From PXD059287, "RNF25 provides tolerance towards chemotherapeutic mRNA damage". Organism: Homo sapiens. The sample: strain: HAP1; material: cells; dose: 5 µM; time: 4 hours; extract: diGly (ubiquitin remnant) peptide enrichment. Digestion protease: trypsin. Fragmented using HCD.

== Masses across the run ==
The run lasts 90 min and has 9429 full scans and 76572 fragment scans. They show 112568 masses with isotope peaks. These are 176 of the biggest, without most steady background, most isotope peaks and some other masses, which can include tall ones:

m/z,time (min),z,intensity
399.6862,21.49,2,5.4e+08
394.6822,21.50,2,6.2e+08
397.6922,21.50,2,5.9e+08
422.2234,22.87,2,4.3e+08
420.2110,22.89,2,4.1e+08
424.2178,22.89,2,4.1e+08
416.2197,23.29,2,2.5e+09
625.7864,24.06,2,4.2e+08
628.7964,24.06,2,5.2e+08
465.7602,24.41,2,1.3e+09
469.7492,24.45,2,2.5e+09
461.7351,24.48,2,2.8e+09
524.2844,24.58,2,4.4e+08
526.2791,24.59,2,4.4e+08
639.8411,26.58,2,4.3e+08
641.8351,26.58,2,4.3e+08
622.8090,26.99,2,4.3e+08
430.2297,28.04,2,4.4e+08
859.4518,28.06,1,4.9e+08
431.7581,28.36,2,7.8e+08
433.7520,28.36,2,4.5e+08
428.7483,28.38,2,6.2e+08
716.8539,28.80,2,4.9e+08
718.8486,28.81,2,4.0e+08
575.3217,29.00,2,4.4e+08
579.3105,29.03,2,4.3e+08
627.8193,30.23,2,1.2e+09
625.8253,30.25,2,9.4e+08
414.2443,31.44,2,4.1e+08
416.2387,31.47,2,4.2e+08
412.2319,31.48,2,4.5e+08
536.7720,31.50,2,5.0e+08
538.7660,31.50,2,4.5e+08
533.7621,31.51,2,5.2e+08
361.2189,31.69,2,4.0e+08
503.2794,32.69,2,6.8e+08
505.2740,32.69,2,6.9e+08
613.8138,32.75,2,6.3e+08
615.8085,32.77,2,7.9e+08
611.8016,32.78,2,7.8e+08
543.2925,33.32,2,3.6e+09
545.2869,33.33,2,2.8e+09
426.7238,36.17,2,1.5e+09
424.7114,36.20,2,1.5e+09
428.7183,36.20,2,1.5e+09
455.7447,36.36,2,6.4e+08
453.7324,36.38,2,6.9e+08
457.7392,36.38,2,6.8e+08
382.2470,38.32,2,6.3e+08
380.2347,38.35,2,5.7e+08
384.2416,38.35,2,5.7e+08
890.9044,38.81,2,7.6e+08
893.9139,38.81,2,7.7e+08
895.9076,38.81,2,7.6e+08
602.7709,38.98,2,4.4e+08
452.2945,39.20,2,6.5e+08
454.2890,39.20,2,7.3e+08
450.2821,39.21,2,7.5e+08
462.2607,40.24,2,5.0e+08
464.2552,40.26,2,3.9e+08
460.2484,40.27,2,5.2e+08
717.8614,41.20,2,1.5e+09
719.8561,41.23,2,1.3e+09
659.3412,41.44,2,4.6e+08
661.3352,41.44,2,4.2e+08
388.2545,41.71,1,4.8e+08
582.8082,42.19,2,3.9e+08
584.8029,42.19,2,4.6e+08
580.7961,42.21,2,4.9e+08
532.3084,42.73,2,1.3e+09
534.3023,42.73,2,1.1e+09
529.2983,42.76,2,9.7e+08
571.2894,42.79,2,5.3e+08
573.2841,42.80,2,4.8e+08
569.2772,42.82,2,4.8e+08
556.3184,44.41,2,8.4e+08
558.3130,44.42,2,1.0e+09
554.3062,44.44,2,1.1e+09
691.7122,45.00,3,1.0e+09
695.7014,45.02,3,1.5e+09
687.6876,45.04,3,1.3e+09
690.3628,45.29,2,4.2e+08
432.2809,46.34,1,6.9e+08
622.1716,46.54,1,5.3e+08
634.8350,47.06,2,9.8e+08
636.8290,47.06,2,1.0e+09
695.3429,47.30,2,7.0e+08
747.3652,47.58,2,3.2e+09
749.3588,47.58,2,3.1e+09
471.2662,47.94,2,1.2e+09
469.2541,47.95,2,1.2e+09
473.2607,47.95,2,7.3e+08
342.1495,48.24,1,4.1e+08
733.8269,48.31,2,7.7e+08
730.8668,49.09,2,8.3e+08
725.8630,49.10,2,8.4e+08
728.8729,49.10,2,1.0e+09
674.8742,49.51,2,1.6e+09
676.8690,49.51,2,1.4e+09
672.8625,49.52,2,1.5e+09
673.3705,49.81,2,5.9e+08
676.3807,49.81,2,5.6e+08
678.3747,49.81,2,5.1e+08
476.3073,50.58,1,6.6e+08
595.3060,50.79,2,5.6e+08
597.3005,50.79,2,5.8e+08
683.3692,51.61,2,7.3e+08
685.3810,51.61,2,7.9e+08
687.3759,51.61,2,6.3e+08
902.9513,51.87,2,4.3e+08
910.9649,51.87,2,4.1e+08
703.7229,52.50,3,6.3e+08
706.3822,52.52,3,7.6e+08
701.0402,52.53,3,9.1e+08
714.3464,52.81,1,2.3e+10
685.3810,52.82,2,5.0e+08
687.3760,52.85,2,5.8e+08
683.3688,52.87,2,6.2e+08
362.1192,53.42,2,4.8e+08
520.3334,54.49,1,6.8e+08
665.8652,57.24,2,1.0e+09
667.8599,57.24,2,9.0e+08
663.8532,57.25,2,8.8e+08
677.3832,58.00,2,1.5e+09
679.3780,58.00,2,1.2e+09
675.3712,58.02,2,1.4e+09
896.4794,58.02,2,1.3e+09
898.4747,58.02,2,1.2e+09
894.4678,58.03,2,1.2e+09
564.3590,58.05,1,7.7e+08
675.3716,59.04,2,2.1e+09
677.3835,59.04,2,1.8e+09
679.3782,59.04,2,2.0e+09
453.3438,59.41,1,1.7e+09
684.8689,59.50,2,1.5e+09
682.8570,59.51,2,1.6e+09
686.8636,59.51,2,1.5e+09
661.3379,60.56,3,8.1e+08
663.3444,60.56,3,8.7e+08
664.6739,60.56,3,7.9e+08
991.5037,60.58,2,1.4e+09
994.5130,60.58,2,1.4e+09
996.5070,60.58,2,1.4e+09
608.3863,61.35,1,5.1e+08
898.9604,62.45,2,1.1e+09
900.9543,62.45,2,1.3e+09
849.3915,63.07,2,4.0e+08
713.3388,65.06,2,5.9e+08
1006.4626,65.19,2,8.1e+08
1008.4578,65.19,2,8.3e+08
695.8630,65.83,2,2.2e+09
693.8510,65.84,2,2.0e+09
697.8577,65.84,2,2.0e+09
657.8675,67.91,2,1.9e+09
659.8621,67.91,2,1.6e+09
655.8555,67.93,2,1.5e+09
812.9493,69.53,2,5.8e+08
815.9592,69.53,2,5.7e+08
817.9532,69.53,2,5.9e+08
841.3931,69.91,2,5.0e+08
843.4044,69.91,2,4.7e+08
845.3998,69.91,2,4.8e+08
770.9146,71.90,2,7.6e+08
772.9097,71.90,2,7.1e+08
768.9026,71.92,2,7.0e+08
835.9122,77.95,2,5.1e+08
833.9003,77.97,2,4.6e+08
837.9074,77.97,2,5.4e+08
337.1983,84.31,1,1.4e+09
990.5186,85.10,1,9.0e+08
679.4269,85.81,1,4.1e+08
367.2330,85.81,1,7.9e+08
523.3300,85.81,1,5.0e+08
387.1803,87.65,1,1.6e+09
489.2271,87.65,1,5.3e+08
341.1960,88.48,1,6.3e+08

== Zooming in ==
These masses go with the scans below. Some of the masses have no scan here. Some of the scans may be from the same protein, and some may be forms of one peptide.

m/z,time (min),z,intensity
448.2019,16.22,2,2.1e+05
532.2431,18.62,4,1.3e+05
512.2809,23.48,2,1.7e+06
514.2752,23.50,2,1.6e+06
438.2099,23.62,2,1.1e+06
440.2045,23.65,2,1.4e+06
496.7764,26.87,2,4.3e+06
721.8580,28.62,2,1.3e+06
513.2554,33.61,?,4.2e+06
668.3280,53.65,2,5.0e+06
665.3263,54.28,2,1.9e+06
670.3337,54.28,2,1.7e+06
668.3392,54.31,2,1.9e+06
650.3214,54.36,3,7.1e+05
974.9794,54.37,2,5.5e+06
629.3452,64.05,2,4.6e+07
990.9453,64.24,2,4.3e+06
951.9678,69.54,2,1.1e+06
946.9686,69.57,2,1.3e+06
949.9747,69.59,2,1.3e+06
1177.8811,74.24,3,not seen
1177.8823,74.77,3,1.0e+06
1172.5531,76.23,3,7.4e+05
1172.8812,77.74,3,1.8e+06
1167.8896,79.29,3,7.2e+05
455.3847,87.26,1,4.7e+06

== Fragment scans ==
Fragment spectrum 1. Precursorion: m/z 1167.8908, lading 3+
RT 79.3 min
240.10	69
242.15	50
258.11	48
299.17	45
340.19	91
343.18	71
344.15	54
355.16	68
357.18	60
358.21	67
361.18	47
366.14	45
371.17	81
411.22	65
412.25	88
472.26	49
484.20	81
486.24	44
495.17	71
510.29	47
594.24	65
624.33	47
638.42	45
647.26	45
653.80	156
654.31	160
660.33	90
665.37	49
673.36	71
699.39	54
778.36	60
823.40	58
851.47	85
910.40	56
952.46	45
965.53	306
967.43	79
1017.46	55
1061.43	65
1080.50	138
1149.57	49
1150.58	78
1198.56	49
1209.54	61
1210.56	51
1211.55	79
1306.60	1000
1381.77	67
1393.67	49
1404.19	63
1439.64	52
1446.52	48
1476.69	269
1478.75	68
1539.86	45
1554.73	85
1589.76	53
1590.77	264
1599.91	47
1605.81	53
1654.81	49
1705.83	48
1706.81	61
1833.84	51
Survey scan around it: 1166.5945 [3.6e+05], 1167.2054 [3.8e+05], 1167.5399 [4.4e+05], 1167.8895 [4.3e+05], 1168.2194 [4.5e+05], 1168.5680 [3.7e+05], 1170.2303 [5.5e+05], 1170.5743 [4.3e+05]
Match: VSDYEMK[+114.0429]LMDLDVEQLGIPEQEYSC[+125.0477]VVK with an M+2 precursor [0.90]
Annotation:
  240.10 int(EQ-H2O)
  242.15 int(QL)
  258.11 int(EQ)
  299.17 int(QLG)
  344.15 int(DLD)
  357.18 int(VEQ)
  484.20 int(PEQE)
  495.17 int(SDYE)
  594.24 b5+
  647.26 int(PEQEY)
  653.80 y10++
  654.31 y10++ M+1
  660.33 y5+
  823.40 y6+
  952.46 y7+
  967.43 b7+
  1080.50 b8+
  1209.54 y9+
  1210.56 b20++
  1211.55 b9+
  1306.60 y10+
  1439.64 b11+
  1476.69 y12+
  1590.77 y25-H2O++

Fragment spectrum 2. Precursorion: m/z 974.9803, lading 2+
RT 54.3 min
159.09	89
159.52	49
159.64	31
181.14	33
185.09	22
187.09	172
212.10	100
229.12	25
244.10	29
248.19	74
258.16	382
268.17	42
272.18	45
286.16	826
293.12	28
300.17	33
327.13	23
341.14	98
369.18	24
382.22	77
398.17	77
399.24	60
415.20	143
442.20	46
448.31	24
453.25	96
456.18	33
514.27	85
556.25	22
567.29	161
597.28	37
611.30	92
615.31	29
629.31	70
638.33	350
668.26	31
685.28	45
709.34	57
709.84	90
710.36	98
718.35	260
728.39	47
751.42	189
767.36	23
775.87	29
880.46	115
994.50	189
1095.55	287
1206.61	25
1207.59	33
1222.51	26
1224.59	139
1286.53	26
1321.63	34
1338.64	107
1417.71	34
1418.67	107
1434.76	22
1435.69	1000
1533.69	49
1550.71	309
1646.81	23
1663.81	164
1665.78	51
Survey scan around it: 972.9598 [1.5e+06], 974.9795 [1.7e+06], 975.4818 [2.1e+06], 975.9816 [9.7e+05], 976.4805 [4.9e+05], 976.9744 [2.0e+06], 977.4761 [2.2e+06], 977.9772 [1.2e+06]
Match: VWLDPNETNEIANANSR[Label:13C(6)] [0.99]
Annotation:
  159.09 imm(W)
  181.14 y1+
  212.10 int(PN)
  244.10 int(NE)
  258.16 a2+
  268.17 y2+
  272.18 int(WL-CO)
  286.16 b2+
  300.17 int(WL)
  327.13 int(DPN)
  341.14 int(PNE)
  382.22 y3+
  399.24 b3+
  415.20 int(WLD)
  442.20 int(PNET)
  453.25 y4+
  514.27 b4+
  567.29 y5+
  638.33 y6+
  685.28 int(PNETNE)
  709.34 y13-H2O++
  709.84 y13-NH3++
  718.35 y13++
  751.42 y7+
  880.46 y8+
  994.50 y9+
  1095.55 y10+
  1224.59 y11+
  1338.64 y12+
  1418.67 y13-NH3+
  1435.69 y13+
  1533.69 y14-NH3+
  1550.71 y14+
  1663.81 y15+

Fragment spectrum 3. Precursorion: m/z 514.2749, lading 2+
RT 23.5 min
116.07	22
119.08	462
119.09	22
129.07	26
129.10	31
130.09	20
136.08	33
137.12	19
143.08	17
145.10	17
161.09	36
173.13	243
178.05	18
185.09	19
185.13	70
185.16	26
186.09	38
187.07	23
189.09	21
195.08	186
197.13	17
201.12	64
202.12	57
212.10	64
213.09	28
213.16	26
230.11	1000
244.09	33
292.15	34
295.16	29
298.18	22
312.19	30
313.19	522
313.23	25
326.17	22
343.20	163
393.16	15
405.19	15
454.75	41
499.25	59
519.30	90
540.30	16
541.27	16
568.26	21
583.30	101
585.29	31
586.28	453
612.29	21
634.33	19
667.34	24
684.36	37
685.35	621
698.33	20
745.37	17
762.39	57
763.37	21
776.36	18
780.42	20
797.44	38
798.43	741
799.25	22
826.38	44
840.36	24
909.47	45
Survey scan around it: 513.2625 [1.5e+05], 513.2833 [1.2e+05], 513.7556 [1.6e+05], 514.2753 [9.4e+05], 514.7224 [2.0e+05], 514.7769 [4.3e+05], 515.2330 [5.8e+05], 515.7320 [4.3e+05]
Match: TQIVSADQR[Label:13C(6)15N(4)] [0.99]
Annotation:
  185.13 y1+
  185.16 int(IV-CO)
  187.07 int(AD)
  202.12 a2+
  212.10 b2-H2O+
  213.09 b2-NH3+
  213.16 int(IV)
  230.11 b2+
  244.09 int(DQ)
  313.19 y2+
  326.17 b3-NH3+
  343.20 b3+
  454.75 y8-H2O++
  499.25 y4+
  586.28 y5+
  667.34 y6-H2O+
  685.35 y6+
  780.42 y7-H2O+
  798.43 y7+
  909.47 y8-NH3+

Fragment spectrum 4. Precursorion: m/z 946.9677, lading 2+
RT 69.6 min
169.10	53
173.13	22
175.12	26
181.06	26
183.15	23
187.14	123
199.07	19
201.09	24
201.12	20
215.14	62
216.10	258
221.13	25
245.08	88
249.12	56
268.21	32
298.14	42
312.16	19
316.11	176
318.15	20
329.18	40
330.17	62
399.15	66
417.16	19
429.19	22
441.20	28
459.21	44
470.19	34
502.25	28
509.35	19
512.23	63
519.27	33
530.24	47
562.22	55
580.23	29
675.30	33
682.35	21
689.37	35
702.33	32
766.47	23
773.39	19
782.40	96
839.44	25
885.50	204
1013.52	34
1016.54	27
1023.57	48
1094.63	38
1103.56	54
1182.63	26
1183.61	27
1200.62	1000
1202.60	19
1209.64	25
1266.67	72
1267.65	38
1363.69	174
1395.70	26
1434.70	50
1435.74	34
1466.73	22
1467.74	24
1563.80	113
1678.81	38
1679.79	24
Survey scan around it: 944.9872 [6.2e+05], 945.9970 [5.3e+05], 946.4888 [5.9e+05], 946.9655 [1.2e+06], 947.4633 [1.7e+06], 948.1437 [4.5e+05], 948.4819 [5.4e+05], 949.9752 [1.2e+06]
Match: TIDEAYPSMPVGITGWR [0.99]
Annotation:
  175.12 y1+
  187.14 a2+
  201.09 int(EA)
  215.14 b2+
  245.08 int(DE)
  312.16 b3-H2O+
  316.11 int(DEA)
  329.18 int(GITG)
  330.17 b3+
  441.20 b4-H2O+
  459.21 b4+
  502.25 y4-NH3+
  512.23 b5-H2O+
  519.27 y4+
  530.24 b5+
  675.30 b6-H2O+
  682.35 y12++
  689.37 y6+
  773.39 y14-H2O++
  782.40 y14++
  885.50 y8+
  1016.54 y9+
  1103.56 y10+
  1182.63 y11-H2O+
  1183.61 y11-NH3+
  1200.62 y11+
  1363.69 y12+
  1434.70 y13+
  1678.81 y15+

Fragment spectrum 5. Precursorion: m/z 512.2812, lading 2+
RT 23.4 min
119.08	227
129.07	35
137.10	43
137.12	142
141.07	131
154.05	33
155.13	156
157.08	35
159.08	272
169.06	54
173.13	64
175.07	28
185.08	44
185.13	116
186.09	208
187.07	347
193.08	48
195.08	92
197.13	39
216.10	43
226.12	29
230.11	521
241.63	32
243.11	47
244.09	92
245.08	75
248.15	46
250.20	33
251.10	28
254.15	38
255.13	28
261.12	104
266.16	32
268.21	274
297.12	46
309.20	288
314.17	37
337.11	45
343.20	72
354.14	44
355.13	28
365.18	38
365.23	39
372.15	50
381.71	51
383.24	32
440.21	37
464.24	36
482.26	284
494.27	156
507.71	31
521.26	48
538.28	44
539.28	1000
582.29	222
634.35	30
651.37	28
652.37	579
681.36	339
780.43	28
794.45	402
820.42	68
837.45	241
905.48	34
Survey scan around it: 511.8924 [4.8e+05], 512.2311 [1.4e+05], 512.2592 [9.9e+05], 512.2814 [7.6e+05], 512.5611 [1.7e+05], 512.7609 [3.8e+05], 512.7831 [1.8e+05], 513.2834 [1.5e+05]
Against scan 3, this peptide measures about 3.99 Da lighter. The peaks in common include that scan's b2+ and b3+. Moved by the same mass: that scan's y2+ to 309.20, y5+ to 582.29, y6+ to 681.36, y7+ to 794.45.
Match: TQIVSADQR[Label:13C(6)] [0.98]
Annotation:
  230.11 b2+
  309.20 y2+
  343.20 b3+
  582.29 y5+
  681.36 y6+
  794.45 y7+
  905.48 y8-NH3+

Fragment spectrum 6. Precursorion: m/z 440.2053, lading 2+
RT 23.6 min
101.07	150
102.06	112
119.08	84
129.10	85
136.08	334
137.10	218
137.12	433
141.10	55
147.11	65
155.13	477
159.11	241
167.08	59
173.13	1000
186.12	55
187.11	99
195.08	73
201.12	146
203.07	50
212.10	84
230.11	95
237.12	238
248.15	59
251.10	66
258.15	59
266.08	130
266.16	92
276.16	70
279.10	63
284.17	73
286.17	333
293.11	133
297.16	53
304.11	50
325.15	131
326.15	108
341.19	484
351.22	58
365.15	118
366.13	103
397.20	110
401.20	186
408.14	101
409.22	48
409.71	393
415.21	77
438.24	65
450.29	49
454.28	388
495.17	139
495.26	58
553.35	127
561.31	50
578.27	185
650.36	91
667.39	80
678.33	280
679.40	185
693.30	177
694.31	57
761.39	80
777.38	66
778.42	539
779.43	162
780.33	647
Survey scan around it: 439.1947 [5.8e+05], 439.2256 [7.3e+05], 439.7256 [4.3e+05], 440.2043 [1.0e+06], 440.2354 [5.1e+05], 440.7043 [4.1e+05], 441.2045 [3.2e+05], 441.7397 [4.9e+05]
Match: VSDYEMK[Label:13C(6)15N(2)] [0.99]
Annotation:
  102.06 imm(E)
  136.08 imm(Y)
  137.12 y1-H2O+
  155.13 y1+
  159.11 a2+
  187.11 b2+
  286.17 y2+
  366.13 int(SDY)
  397.20 y3-H2O+
  408.14 int(DYE)
  415.21 y3+
  495.17 int(SDYE)
  578.27 y4+
  693.30 y5+
  780.33 y6+

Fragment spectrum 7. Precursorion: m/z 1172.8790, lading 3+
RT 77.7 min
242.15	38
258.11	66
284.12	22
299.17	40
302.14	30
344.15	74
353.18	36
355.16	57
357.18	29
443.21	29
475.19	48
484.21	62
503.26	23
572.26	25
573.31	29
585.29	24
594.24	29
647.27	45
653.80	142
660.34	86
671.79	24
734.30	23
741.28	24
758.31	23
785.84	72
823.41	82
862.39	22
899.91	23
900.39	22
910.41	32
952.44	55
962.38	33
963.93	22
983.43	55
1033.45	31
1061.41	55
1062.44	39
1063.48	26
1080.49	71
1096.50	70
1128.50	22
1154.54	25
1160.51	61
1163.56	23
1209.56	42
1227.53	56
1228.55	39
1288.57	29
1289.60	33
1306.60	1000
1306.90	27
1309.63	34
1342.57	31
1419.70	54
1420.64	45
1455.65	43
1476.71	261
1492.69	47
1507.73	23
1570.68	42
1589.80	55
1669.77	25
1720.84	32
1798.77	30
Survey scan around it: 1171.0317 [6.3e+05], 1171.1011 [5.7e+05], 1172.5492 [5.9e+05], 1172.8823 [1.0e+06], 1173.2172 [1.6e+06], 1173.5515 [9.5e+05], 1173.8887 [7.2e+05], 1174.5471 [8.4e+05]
Match: VSDYEM[+15.9949]K[+114.0429]LMDLDVEQLGIPEQEYSC[+125.0477]VVK with an M+1 precursor [0.85]; alternatively VSDYEM[+15.9949]K[+114.0429]LMDLDVEQ[+0.9840]LGIPEQEYSC[+125.0477]VVK [0.05]
A deamidated peptide is hard to tell from a heavier isotope of the unmodified one.
Annotation for the first candidate:
  242.15 int(QL)
  258.11 int(EQ)
  284.12 b3-H2O+
  299.17 int(QLG)
  302.14 b3+
  344.15 int(DLD)
  355.16 int(PEQ)
  357.18 int(VEQ)
  443.21 int(DLDV)
  475.19 int(MDLD)
  484.21 int(PEQE)
  503.26 int(M[+15.9949]K[+114.0429]L)
  573.31 y4+
  594.24 b5+
  647.27 int(PEQEY)
  653.80 y10++
  660.34 y5+
  671.79 b10++
  734.30 int(PEQEYS)
  741.28 b6+
  785.84 b12++
  823.41 y6+
  899.91 b14++
  952.44 y7+
  963.93 b15++
  983.43 b7+
  1063.48 y8-NH3+
  1080.49 y8+
  1096.50 b8+
  1209.56 y9+
  1227.53 b9+
  1288.57 y10-H2O+
  1289.60 y10-NH3+
  1306.60 y10+
  1342.57 b10+
  1419.70 y11+
  1455.65 b11+
  1476.71 y12+
  1570.68 b12+
  1589.80 y13+
  1669.77 b13+
  1798.77 b14+

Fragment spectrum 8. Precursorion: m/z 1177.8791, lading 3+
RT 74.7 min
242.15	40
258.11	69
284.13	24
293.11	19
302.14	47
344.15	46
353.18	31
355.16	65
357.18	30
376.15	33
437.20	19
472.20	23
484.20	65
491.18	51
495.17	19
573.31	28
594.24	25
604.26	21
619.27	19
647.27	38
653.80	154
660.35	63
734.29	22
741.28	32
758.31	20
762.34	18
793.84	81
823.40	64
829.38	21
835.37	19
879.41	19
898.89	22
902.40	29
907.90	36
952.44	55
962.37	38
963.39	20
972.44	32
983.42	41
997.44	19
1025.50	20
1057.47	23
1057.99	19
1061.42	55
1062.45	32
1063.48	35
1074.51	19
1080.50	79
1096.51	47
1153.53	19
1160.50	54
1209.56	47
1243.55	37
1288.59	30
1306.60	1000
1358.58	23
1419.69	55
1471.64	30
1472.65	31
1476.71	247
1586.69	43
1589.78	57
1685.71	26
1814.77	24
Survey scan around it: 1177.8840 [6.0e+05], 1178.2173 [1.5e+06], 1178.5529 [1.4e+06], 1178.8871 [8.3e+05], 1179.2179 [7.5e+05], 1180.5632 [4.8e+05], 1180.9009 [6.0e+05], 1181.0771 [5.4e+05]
Match: VSDYEM[+15.9949]K[+114.0429]LM[+15.9949]DLDVEQLGIPEQEYSC[+125.0477]VVK [0.90]
Annotation:
  242.15 int(QL)
  258.11 int(EQ)
  284.13 b3-H2O+
  293.11 int(YE)
  302.14 b3+
  344.15 int(DLD)
  355.16 int(PEQ)
  357.18 int(VEQ)
  376.15 int(LM[+15.9949]D)
  484.20 int(PEQE)
  491.18 int(M[+15.9949]DLD)
  495.17 int(SDYE)
  573.31 y4+
  594.24 b5+
  647.27 int(PEQEY)
  653.80 y10++
  660.35 y5+
  741.28 b6+
  793.84 b12++
  823.40 y6+
  898.89 b14-H2O++
  907.90 b14++
  952.44 y7+
  983.42 b7+
  1063.48 y8-NH3+
  1080.50 y8+
  1096.51 b8+
  1153.53 b19-NH3++
  1209.56 y9+
  1243.55 b9+
  1288.59 y10-H2O+
  1306.60 y10+
  1358.58 b10+
  1419.69 y11+
  1471.64 b11+
  1472.65 b11+ M+1
  1476.71 y12+
  1586.69 b12+
  1589.78 y13+
  1685.71 b13+
  1814.77 b14+

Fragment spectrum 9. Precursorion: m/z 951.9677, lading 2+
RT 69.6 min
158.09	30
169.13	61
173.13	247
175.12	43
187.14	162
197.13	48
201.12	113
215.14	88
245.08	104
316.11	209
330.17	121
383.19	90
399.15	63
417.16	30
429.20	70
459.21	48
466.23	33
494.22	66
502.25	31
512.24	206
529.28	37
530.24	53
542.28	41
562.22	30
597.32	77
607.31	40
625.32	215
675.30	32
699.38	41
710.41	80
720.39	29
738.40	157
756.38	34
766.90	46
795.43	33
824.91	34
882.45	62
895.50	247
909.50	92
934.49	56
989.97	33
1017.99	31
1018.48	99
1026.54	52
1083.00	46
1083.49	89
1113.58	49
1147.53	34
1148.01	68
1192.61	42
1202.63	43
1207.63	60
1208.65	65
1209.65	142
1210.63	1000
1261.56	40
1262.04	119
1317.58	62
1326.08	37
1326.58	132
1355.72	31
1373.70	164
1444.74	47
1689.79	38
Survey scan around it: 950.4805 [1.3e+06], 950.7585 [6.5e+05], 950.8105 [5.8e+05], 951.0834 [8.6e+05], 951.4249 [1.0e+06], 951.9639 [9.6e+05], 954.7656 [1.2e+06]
Against scan 4, this peptide measures about 10.00 Da heavier. The peaks in common include scan 4's b2+, b3+, b4+ and b5+. Shifted by that mass: that scan's y4+ to 529.28, y6+ to 699.38, y8+ to 895.50, y9+ to 1026.54, y10+ to 1113.58.
Match: TIDEAYPSMPVGITGWR[Label:13C(6)15N(4)] [0.99]
Annotation:
  187.14 a2+
  197.13 b2-H2O+
  215.14 b2+
  245.08 int(DE)
  316.11 int(DEA)
  330.17 b3+
  429.20 int(IDEA)
  459.21 b4+
  502.25 a5+
  512.24 b5-H2O+
  529.28 y4+
  530.24 b5+
  675.30 b6-H2O+
  699.38 y6+
  895.50 y8+
  1026.54 y9+
  1113.58 y10+
  1192.61 y11-H2O+
  1210.63 y11+
  1373.70 y12+
  1444.74 y13+

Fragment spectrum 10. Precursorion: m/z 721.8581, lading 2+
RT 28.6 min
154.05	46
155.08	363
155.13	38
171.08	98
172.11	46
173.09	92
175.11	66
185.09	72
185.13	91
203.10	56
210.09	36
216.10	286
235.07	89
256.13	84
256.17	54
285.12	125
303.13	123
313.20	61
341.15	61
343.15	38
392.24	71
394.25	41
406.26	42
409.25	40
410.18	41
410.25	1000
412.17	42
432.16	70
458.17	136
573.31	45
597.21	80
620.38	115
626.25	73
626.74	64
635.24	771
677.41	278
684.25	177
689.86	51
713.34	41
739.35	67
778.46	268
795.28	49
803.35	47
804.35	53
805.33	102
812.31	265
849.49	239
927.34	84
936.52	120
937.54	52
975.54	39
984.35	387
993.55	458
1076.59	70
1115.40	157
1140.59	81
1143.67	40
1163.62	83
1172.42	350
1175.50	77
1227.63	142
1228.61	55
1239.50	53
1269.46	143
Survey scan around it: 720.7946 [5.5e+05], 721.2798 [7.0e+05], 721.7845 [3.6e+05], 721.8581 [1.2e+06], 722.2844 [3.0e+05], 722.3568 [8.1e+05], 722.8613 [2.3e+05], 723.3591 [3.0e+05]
Match: no peptide assigned

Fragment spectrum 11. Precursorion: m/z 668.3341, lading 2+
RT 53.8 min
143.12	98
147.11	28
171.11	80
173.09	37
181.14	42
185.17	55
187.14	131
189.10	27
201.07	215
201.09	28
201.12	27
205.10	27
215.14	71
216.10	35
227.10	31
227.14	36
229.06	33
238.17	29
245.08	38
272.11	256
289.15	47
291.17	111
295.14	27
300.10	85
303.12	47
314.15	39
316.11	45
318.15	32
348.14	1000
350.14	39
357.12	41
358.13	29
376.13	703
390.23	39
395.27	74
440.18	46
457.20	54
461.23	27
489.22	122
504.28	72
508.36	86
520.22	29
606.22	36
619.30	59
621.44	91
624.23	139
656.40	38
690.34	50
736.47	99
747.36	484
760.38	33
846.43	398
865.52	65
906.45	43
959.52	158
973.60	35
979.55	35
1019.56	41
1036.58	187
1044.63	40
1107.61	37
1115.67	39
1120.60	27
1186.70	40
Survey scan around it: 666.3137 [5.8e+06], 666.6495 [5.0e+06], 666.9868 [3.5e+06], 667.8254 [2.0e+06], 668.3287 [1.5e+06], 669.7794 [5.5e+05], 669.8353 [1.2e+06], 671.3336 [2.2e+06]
Match: C[+125.0477]AGNEDIITLR[+6.0201] [0.90]
Annotation:
  181.14 y1+
  201.07 a1+
  272.11 a2+
  300.10 b2+
  357.12 b3+
  395.27 y3+
  508.36 y4+
  621.44 y5+
  736.47 y6+
  865.52 y7+
  979.55 y8+
  1019.56 y9-NH3+
  1036.58 y9+
  1107.61 y10+

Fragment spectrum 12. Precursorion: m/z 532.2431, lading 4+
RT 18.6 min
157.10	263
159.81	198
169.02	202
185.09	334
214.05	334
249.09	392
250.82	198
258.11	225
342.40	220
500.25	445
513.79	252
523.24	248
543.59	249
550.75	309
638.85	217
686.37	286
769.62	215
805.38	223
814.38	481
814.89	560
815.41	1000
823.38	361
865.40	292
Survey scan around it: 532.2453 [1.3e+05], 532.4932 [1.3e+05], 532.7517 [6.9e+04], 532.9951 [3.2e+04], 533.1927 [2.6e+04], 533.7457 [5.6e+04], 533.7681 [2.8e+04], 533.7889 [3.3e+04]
Match: unidentified

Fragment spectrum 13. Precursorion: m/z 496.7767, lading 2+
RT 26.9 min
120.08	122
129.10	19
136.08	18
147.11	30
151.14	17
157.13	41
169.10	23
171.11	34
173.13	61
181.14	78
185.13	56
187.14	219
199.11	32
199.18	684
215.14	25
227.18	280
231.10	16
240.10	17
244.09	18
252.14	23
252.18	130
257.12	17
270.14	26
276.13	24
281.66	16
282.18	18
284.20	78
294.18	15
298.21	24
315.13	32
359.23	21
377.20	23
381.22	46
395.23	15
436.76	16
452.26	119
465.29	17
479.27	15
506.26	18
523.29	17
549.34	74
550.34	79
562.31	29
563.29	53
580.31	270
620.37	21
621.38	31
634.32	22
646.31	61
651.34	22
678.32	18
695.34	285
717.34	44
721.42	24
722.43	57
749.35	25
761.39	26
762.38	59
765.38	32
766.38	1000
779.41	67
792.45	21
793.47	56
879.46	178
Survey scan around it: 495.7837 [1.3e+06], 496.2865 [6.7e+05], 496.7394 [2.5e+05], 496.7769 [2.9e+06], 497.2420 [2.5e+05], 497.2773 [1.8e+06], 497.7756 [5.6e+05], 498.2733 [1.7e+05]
Match: LLADQAEAR[Label:13C(6)] [0.99]
Annotation:
  157.13 int(LA-CO)
  181.14 y1+
  185.13 int(LA)
  199.18 a2+
  227.18 b2+
  244.09 int(DQ)
  252.18 y2+
  281.66 y5-H2O++
  298.21 b3+
  315.13 int(ADQ)
  381.22 y3+
  395.23 b4-H2O+
  452.26 y4+
  523.29 b5-H2O+
  562.31 y5-H2O+
  563.29 y5-NH3+
  580.31 y5+
  678.32 y6-NH3+
  695.34 y6+
  749.35 y7-NH3+
  766.38 y7+
  879.46 y8+

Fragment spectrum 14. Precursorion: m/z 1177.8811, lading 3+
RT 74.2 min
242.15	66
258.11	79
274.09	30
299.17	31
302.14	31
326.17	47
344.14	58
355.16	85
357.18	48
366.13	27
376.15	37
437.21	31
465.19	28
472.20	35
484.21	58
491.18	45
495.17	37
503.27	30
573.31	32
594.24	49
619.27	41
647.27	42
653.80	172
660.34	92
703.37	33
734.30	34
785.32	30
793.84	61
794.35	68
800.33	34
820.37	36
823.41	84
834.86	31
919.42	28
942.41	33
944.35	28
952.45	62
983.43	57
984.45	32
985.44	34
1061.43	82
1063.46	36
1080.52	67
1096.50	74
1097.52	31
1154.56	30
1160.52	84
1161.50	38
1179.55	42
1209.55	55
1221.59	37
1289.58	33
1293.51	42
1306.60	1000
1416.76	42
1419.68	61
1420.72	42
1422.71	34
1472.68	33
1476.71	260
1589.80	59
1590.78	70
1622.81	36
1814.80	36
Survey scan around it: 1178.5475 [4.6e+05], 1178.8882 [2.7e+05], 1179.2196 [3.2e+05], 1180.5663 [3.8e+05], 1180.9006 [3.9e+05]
Same precursor as scan 8 and at about the same time. Recurring here: that scan's y7+, y8+, y9+, y10+, y10++, y11+, y12+ and y13+.
Match: VSDYEM[+15.9949]K[+114.0429]LM[+15.9949]DLDVEQLGIPEQEYSC[+125.0477]VVK [0.90]
Annotation:
  242.15 int(QL)
  258.11 int(EQ)
  299.17 int(QLG)
  302.14 b3+
  344.14 int(DLD)
  355.16 int(PEQ)
  357.18 int(VEQ)
  376.15 int(LM[+15.9949]D)
  437.21 a4+
  465.19 b4+
  484.21 int(PEQE)
  495.17 int(SDYE)
  503.27 int(M[+15.9949]K[+114.0429]L)
  573.31 y4+
  594.24 b5+
  647.27 int(PEQEY)
  653.80 y10++
  660.34 y5+
  734.30 int(PEQEYS)
  785.32 b12-NH3++
  793.84 b12++
  794.35 b12++ M+1
  823.41 y6+
  834.86 b13-NH3++
  919.42 b7-CH4SO+
  952.45 y7+
  1063.46 y8-NH3+
  1080.52 y8+
  1096.50 b8+
  1209.55 y9+
  1289.58 y10-NH3+
  1306.60 y10+
  1419.68 y11+
  1476.71 y12+
  1589.80 y13+
  1814.80 b14+

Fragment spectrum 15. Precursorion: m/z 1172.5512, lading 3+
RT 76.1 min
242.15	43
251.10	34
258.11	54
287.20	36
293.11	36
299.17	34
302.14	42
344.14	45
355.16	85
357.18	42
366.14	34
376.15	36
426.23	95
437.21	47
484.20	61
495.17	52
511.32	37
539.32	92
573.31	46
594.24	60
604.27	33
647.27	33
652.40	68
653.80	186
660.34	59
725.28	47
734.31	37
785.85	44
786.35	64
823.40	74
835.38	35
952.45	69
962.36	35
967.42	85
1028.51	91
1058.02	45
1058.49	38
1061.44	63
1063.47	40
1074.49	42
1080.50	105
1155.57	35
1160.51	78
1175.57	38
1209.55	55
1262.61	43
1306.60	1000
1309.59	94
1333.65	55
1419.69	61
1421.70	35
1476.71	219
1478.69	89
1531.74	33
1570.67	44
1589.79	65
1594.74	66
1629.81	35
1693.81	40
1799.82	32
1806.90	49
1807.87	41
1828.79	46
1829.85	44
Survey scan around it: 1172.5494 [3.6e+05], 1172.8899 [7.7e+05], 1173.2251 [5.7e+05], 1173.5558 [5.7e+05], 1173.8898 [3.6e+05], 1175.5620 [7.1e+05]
Compared with scan 8, the neutral mass is about 15.98 Da lighter. Shared peaks include scan 8's y6+, y7+, y9+, y10+, y10++, y11+, y12+ and y13+. Moved by the same mass, divided by the ion's charge: scan 8's b6+ to 725.28, b7+ to 967.42, b8+ to 1080.50, b12++ to 785.85.
Match: VSDYEMK[+114.0429]LM[+15.9949]DLDVEQLGIPEQEYSC[+125.0477]VVK [0.90]
Annotation:
  242.15 int(QL)
  251.10 int(YS)
  258.11 int(EQ)
  293.11 int(YE)
  299.17 int(QLG)
  302.14 b3+
  344.14 int(DLD)
  355.16 int(PEQ)
  357.18 int(VEQ)
  376.15 int(LM[+15.9949]D)
  484.20 int(PEQE)
  495.17 int(SDYE)
  573.31 y4+
  594.24 b5+
  647.27 int(PEQEY)
  653.80 y10++
  660.34 y5+
  725.28 b6+
  785.85 b12++
  786.35 b12++ M+1
  823.40 y6+
  835.38 b13++
  952.45 y7+
  967.42 b7+
  1063.47 b8-NH3+
  1080.50 b8+
  1209.55 y9+
  1306.60 y10+
  1419.69 y11+
  1476.71 y12+
  1570.67 b12+
  1589.79 y13+
  1829.85 y15-NH3+

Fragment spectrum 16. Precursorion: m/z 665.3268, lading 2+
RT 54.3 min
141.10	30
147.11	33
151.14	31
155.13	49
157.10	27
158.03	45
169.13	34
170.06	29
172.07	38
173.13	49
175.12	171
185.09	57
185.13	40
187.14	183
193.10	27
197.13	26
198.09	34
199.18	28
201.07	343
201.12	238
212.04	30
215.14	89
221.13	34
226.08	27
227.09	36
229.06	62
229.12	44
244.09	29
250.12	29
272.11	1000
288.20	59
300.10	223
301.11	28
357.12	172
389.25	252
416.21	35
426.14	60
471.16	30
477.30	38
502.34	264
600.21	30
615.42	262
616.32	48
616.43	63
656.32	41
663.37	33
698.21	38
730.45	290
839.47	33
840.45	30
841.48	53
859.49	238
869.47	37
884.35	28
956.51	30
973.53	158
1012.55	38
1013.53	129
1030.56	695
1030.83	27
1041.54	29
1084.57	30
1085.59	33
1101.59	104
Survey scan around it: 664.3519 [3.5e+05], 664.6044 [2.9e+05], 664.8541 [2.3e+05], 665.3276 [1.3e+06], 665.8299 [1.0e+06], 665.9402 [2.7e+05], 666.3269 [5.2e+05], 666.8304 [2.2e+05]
Relative to scan 11, the neutral mass is about 6.01 Da lighter. Recurring here: that scan's b2+ and b3+. Shifted by that mass: scan 11's y1+ to 175.12, y3+ to 389.25, y4+ to 502.34, y5+ to 615.42, y6+ to 730.45.
Match: C[+125.0477]AGNEDIITLR [0.90]
Annotation:
  172.07 int(GN)
  175.12 y1+
  187.14 int(IT-CO)
  197.13 int(IT-H2O)
  201.07 a1+
  201.12 int(DI-CO)
  215.14 int(IT)
  226.08 int(NE-H2O)
  229.12 int(DI)
  244.09 int(NE)
  272.11 a2+
  288.20 y2+
  300.10 b2+
  301.11 int(GNE)
  357.12 b3+
  389.25 y3+
  471.16 b4+
  502.34 y4+
  600.21 b5+
  615.42 y5+
  656.32 precursor-H2O++
  698.21 b6-NH3+
  730.45 y6+
  841.48 y7-H2O+
  859.49 y7+
  956.51 y8-NH3+
  973.53 y8+
  1012.55 y9-H2O+
  1013.53 y9-NH3+
  1030.56 y9+
  1084.57 y10-NH3+
  1101.59 y10+

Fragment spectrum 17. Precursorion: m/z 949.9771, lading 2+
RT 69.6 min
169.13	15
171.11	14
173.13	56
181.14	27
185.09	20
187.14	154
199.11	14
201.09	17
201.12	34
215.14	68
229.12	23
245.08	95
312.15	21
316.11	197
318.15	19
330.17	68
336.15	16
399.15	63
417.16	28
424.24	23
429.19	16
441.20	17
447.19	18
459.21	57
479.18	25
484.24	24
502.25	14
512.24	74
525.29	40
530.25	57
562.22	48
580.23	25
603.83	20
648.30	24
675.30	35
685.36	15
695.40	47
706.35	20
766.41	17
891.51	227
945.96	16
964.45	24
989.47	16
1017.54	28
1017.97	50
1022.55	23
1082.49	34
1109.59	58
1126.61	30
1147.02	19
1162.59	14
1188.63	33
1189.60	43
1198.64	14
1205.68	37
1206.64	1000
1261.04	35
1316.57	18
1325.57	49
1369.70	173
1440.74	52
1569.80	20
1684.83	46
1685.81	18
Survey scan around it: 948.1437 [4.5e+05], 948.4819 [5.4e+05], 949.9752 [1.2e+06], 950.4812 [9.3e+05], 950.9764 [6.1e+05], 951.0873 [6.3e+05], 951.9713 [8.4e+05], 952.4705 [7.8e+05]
Relative to scan 4, this peptide measures about 6.02 Da heavier. Shared peaks include that scan's b2+, b3+, b4+ and b5+. Shifted by that mass: scan 4's y1+ to 181.14, y4+ to 525.29, y6+ to 695.40, y8+ to 891.51, y9+ to 1022.55.
Match: TIDEAYPSMPVGITGWR[Label:13C(6)] [0.99]
Annotation:
  171.11 int(GI)
  181.14 y1+
  185.09 int(PS)
  187.14 a2+
  201.09 int(EA)
  201.12 int(ID-CO)
  215.14 b2+
  229.12 int(ID)
  245.08 int(DE)
  312.15 b3-H2O+
  316.11 int(DEA)
  330.17 b3+
  424.24 y3+
  441.20 b4-H2O+
  459.21 b4+
  479.18 int(DEAY)
  502.25 a5+
  512.24 b5-H2O+
  525.29 y4+
  530.25 b5+
  603.83 y11++
  675.30 b6-H2O+
  685.36 y12++
  695.40 y6+
  891.51 y8+
  1022.55 y9+
  1109.59 y10+
  1188.63 y11-H2O+
  1189.60 y11-NH3+
  1206.64 y11+
  1369.70 y12+
  1440.74 y13+
  1569.80 y14+
  1684.83 y15+

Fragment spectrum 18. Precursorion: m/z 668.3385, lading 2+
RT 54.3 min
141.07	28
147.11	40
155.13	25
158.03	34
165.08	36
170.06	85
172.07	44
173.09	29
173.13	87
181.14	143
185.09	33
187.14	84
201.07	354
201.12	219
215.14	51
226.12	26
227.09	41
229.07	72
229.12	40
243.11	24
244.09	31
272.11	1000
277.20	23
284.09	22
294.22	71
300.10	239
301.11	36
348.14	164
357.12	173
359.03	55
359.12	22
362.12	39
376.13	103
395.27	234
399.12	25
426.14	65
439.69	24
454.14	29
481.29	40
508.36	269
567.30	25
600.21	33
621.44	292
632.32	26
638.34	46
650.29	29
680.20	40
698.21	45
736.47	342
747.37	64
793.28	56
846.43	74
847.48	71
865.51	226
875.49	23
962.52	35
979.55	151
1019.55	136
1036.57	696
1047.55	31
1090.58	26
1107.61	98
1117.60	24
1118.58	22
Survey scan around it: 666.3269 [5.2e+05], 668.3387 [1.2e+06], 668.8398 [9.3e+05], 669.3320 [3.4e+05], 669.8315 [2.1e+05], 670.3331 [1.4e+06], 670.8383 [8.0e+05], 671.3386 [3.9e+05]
The same precursor as scan 11. Shared peaks include scan 11's y3+, y4+, y5+, y6+, y7+, y8+, y9+ and y10+.
Match: C[+125.0477]AGNEDIITLR[+6.0201] [0.90]
Annotation:
  172.07 int(GN)
  181.14 y1+
  187.14 int(IT-CO)
  201.07 a1+
  201.12 int(DI-CO)
  215.14 int(IT)
  229.12 int(DI)
  243.11 int(AGN)
  244.09 int(NE)
  272.11 a2+
  277.20 y2-NH3+
  294.22 y2+
  300.10 b2+
  357.12 b3+
  359.12 int(NED)
  395.27 y3+
  454.14 b4-NH3+
  508.36 y4+
  600.21 b5+
  621.44 y5+
  698.21 b6-NH3+
  736.47 y6+
  865.51 y7+
  962.52 y8-NH3+
  979.55 y8+
  1019.55 y9-NH3+
  1036.57 y9+
  1090.58 y10-NH3+
  1107.61 y10+

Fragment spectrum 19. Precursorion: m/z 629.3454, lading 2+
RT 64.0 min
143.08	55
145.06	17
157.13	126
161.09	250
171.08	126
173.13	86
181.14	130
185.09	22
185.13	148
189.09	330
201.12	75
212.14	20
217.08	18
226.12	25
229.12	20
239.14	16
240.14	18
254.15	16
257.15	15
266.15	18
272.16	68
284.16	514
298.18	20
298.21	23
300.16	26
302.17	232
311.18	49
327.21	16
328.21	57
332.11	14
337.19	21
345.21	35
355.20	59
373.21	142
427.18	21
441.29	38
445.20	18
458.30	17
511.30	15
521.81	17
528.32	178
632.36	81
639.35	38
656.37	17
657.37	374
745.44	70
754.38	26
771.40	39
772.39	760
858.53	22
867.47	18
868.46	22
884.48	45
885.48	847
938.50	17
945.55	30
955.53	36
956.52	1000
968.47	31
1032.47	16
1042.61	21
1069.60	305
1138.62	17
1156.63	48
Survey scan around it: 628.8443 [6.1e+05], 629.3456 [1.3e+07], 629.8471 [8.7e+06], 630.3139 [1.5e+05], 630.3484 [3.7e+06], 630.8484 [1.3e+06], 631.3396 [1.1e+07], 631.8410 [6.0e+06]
Match: TSLALDESLFR[Label:13C(6)] [0.99]
Annotation:
  157.13 int(LA-CO)
  161.09 a2+
  171.08 b2-H2O+
  173.13 int(SL-CO)
  181.14 y1+
  185.13 int(LA)
  189.09 b2+
  201.12 int(SL)
  217.08 int(ES)
  229.12 int(LD)
  254.15 int(SLA-H2O)
  272.16 int(SLA)
  284.16 b3-H2O+
  298.21 int(LAL)
  300.16 int(ALD)
  302.17 b3+
  311.18 y2-NH3+
  328.21 y2+
  332.11 int(DES)
  345.21 a4+
  355.20 b4-H2O+
  373.21 b4+
  441.29 y3+
  445.20 int(LDES)
  511.30 y4-NH3+
  528.32 y4+
  639.35 y5-H2O+
  657.37 y5+
  754.38 y6-H2O+
  772.39 y6+
  867.47 y7-H2O+
  885.48 y7+
  938.50 y8-H2O+
  956.52 y8+
  1069.60 y9+
  1138.62 y10-H2O+
  1156.63 y10+

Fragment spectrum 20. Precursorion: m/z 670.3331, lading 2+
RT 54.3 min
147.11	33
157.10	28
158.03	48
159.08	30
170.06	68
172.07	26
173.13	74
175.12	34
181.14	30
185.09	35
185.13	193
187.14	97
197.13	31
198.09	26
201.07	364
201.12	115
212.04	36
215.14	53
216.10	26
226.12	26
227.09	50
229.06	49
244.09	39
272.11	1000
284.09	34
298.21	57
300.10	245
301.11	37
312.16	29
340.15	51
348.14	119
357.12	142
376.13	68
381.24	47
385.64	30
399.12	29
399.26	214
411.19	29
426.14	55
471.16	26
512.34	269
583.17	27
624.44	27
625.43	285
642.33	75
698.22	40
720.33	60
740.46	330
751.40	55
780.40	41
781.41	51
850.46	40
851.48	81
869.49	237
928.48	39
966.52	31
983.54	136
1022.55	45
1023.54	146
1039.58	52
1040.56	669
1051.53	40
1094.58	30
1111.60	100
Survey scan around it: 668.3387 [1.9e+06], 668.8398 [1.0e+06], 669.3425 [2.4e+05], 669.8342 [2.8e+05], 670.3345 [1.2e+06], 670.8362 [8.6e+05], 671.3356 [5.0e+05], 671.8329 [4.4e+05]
Against scan 16, this peptide measures about 10.01 Da heavier. The peaks in common include scan 16's b2+, b3+ and b4+. Shifted by that mass: that scan's y1+ to 185.13, y2+ to 298.21, y3+ to 399.26, y4+ to 512.34, y5+ to 625.43.
Match: C[+125.0477]AGNEDIITLR[+10.0083] [0.90]
Annotation:
  172.07 int(GN)
  185.13 y1+
  187.14 int(IT-CO)
  197.13 int(IT-H2O)
  201.07 a1+
  215.14 int(IT)
  216.10 int(NE-CO)
  244.09 int(NE)
  272.11 a2+
  298.21 y2+
  300.10 b2+
  357.12 b3+
  399.26 y3+
  471.16 b4+
  512.34 y4+
  625.43 y5+
  740.46 y6+
  851.48 y7-H2O+
  869.49 y7+
  966.52 y8-NH3+
  983.54 y8+
  1022.55 y9-H2O+
  1023.54 y9-NH3+
  1040.56 y9+
  1094.58 y10-NH3+
  1111.60 y10+

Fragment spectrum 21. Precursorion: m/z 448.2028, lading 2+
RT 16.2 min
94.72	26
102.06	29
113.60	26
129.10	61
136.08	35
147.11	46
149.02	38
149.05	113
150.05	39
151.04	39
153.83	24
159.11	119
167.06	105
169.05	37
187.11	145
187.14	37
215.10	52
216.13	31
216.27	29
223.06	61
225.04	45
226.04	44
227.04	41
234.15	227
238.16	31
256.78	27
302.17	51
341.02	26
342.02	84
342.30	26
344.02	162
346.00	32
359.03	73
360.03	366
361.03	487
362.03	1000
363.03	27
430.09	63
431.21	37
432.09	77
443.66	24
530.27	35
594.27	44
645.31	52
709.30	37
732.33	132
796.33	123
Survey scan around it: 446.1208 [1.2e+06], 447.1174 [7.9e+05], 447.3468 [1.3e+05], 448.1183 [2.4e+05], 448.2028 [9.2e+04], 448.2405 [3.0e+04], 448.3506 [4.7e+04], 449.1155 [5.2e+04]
Relative to scan 6, the neutral mass is about 16.00 Da heavier. Shared peaks include that scan's b2+. Shifted by that mass: that scan's y2+ to 302.17, y3+ to 431.21, y4+ to 594.27, y5+ to 709.30, y6+ to 796.33.
Match: VSDYEM[Oxidation]K[Label:13C(6)15N(2)] [0.85]
Annotation:
  102.06 imm(E)
  136.08 imm(Y)
  159.11 a2+
  187.11 b2+
  238.16 y2-CH4SO+
  302.17 y2+
  431.21 y3+
  530.27 y4-CH4SO+
  594.27 y4+
  709.30 y5+
  732.33 y6-CH4SO+
  796.33 y6+

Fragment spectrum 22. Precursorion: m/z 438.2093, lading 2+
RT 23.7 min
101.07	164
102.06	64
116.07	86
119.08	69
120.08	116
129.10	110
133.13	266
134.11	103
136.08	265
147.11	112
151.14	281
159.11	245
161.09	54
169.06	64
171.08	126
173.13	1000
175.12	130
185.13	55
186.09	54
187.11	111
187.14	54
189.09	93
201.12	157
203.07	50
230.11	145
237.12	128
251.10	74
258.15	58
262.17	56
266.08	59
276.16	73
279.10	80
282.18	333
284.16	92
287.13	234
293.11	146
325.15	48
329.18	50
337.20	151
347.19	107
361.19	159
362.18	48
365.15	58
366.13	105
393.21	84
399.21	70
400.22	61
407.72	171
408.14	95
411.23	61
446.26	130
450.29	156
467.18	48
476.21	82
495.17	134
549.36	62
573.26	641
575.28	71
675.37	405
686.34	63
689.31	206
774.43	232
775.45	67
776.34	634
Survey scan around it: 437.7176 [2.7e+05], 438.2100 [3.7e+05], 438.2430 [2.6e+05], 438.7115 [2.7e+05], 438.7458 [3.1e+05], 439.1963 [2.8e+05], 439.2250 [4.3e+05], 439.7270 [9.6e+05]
Relative to scan 6, the neutral mass is about 3.99 Da lighter. The peaks in common include that scan's b2+. Moved by the same mass: that scan's y1+ to 151.14, y2+ to 282.18, y3+ to 411.23, y5+ to 689.31, y6+ to 776.34.
Match: VSDYEMK[Label:2H(4)] [0.99]
Annotation:
  102.06 imm(E)
  133.13 y1-H2O+
  134.11 y1-NH3+
  136.08 imm(Y)
  151.14 y1+
  159.11 a2+
  187.11 b2+
  282.18 y2+
  366.13 int(SDY)
  393.21 y3-H2O+
  408.14 int(DYE)
  411.23 y3+
  495.17 int(SDYE)
  689.31 y5+
  776.34 y6+

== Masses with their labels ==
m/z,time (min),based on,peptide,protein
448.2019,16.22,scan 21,VSDYEM[Oxidation]K[Label:13C(6)15N(2)],PCNA
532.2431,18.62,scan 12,unknown,-
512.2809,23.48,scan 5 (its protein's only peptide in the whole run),TQIVSADQR[Label:13C(6)],MYO5B (rests on one peptide)
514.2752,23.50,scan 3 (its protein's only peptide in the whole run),TQIVSADQR[Label:13C(6)15N(4)],MYO5B (rests on one peptide)
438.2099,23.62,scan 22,VSDYEMK[Label:2H(4)],PCNA
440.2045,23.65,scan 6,VSDYEMK[Label:13C(6)15N(2)],PCNA
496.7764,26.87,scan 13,LLADQAEAR[Label:13C(6)],RPL19
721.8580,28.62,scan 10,unknown,-
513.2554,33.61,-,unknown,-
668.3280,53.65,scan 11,C[+125.0477]AGNEDIITLR[+6.0201],PCNA
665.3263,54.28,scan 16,C[+125.0477]AGNEDIITLR,PCNA
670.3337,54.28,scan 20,C[+125.0477]AGNEDIITLR[+10.0083],PCNA
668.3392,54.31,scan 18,C[+125.0477]AGNEDIITLR[+6.0201],PCNA
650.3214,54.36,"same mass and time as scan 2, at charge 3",VWLDPNETNEIANANSR[Label:13C(6)],RPL19
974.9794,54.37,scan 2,VWLDPNETNEIANANSR[Label:13C(6)],RPL19
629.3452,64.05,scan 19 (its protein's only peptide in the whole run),TSLALDESLFR[Label:13C(6)],PABPN1 (or a close relative) (rests on one peptide)
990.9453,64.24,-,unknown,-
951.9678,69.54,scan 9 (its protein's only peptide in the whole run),TIDEAYPSMPVGITGWR[Label:13C(6)15N(4)],MTIF2 (rests on one peptide)
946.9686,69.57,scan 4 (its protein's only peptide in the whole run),TIDEAYPSMPVGITGWR,MTIF2 (rests on one peptide)
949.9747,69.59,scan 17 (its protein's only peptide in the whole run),TIDEAYPSMPVGITGWR[Label:13C(6)],MTIF2 (rests on one peptide)
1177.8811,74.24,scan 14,VSDYEM[+15.9949]K[+114.0429]LM[+15.9949]DLDVEQLGIPEQEYSC[+125.0477]VVK,PCNA
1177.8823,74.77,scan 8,VSDYEM[+15.9949]K[+114.0429]LM[+15.9949]DLDVEQLGIPEQEYSC[+125.0477]VVK,PCNA
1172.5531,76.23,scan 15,VSDYEMK[+114.0429]LM[+15.9949]DLDVEQLGIPEQEYSC[+125.0477]VVK,PCNA
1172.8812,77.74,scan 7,VSDYEM[+15.9949]K[+114.0429]LMDLDVEQLGIPEQEYSC[+125.0477]VVK with an M+1 precursor,PCNA
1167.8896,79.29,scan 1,VSDYEMK[+114.0429]LMDLDVEQLGIPEQEYSC[+125.0477]VVK with an M+2 precursor,PCNA
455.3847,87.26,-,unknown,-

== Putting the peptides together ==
- Scans 1, 6, 7, 8, 11, 14, 15, 16, 18, 20, 21 and 22: 3 peptides of Proliferating cell nuclear antigen (PCNA, P12004). These scans cover residues 81-91 and 111-138 of its 261 residues.
- Scans 2 and 13: 2 peptides of Large ribosomal subunit protein eL19 (RPL19, P84098). These scans cover residues 22-38 and 154-162 of its 196 residues.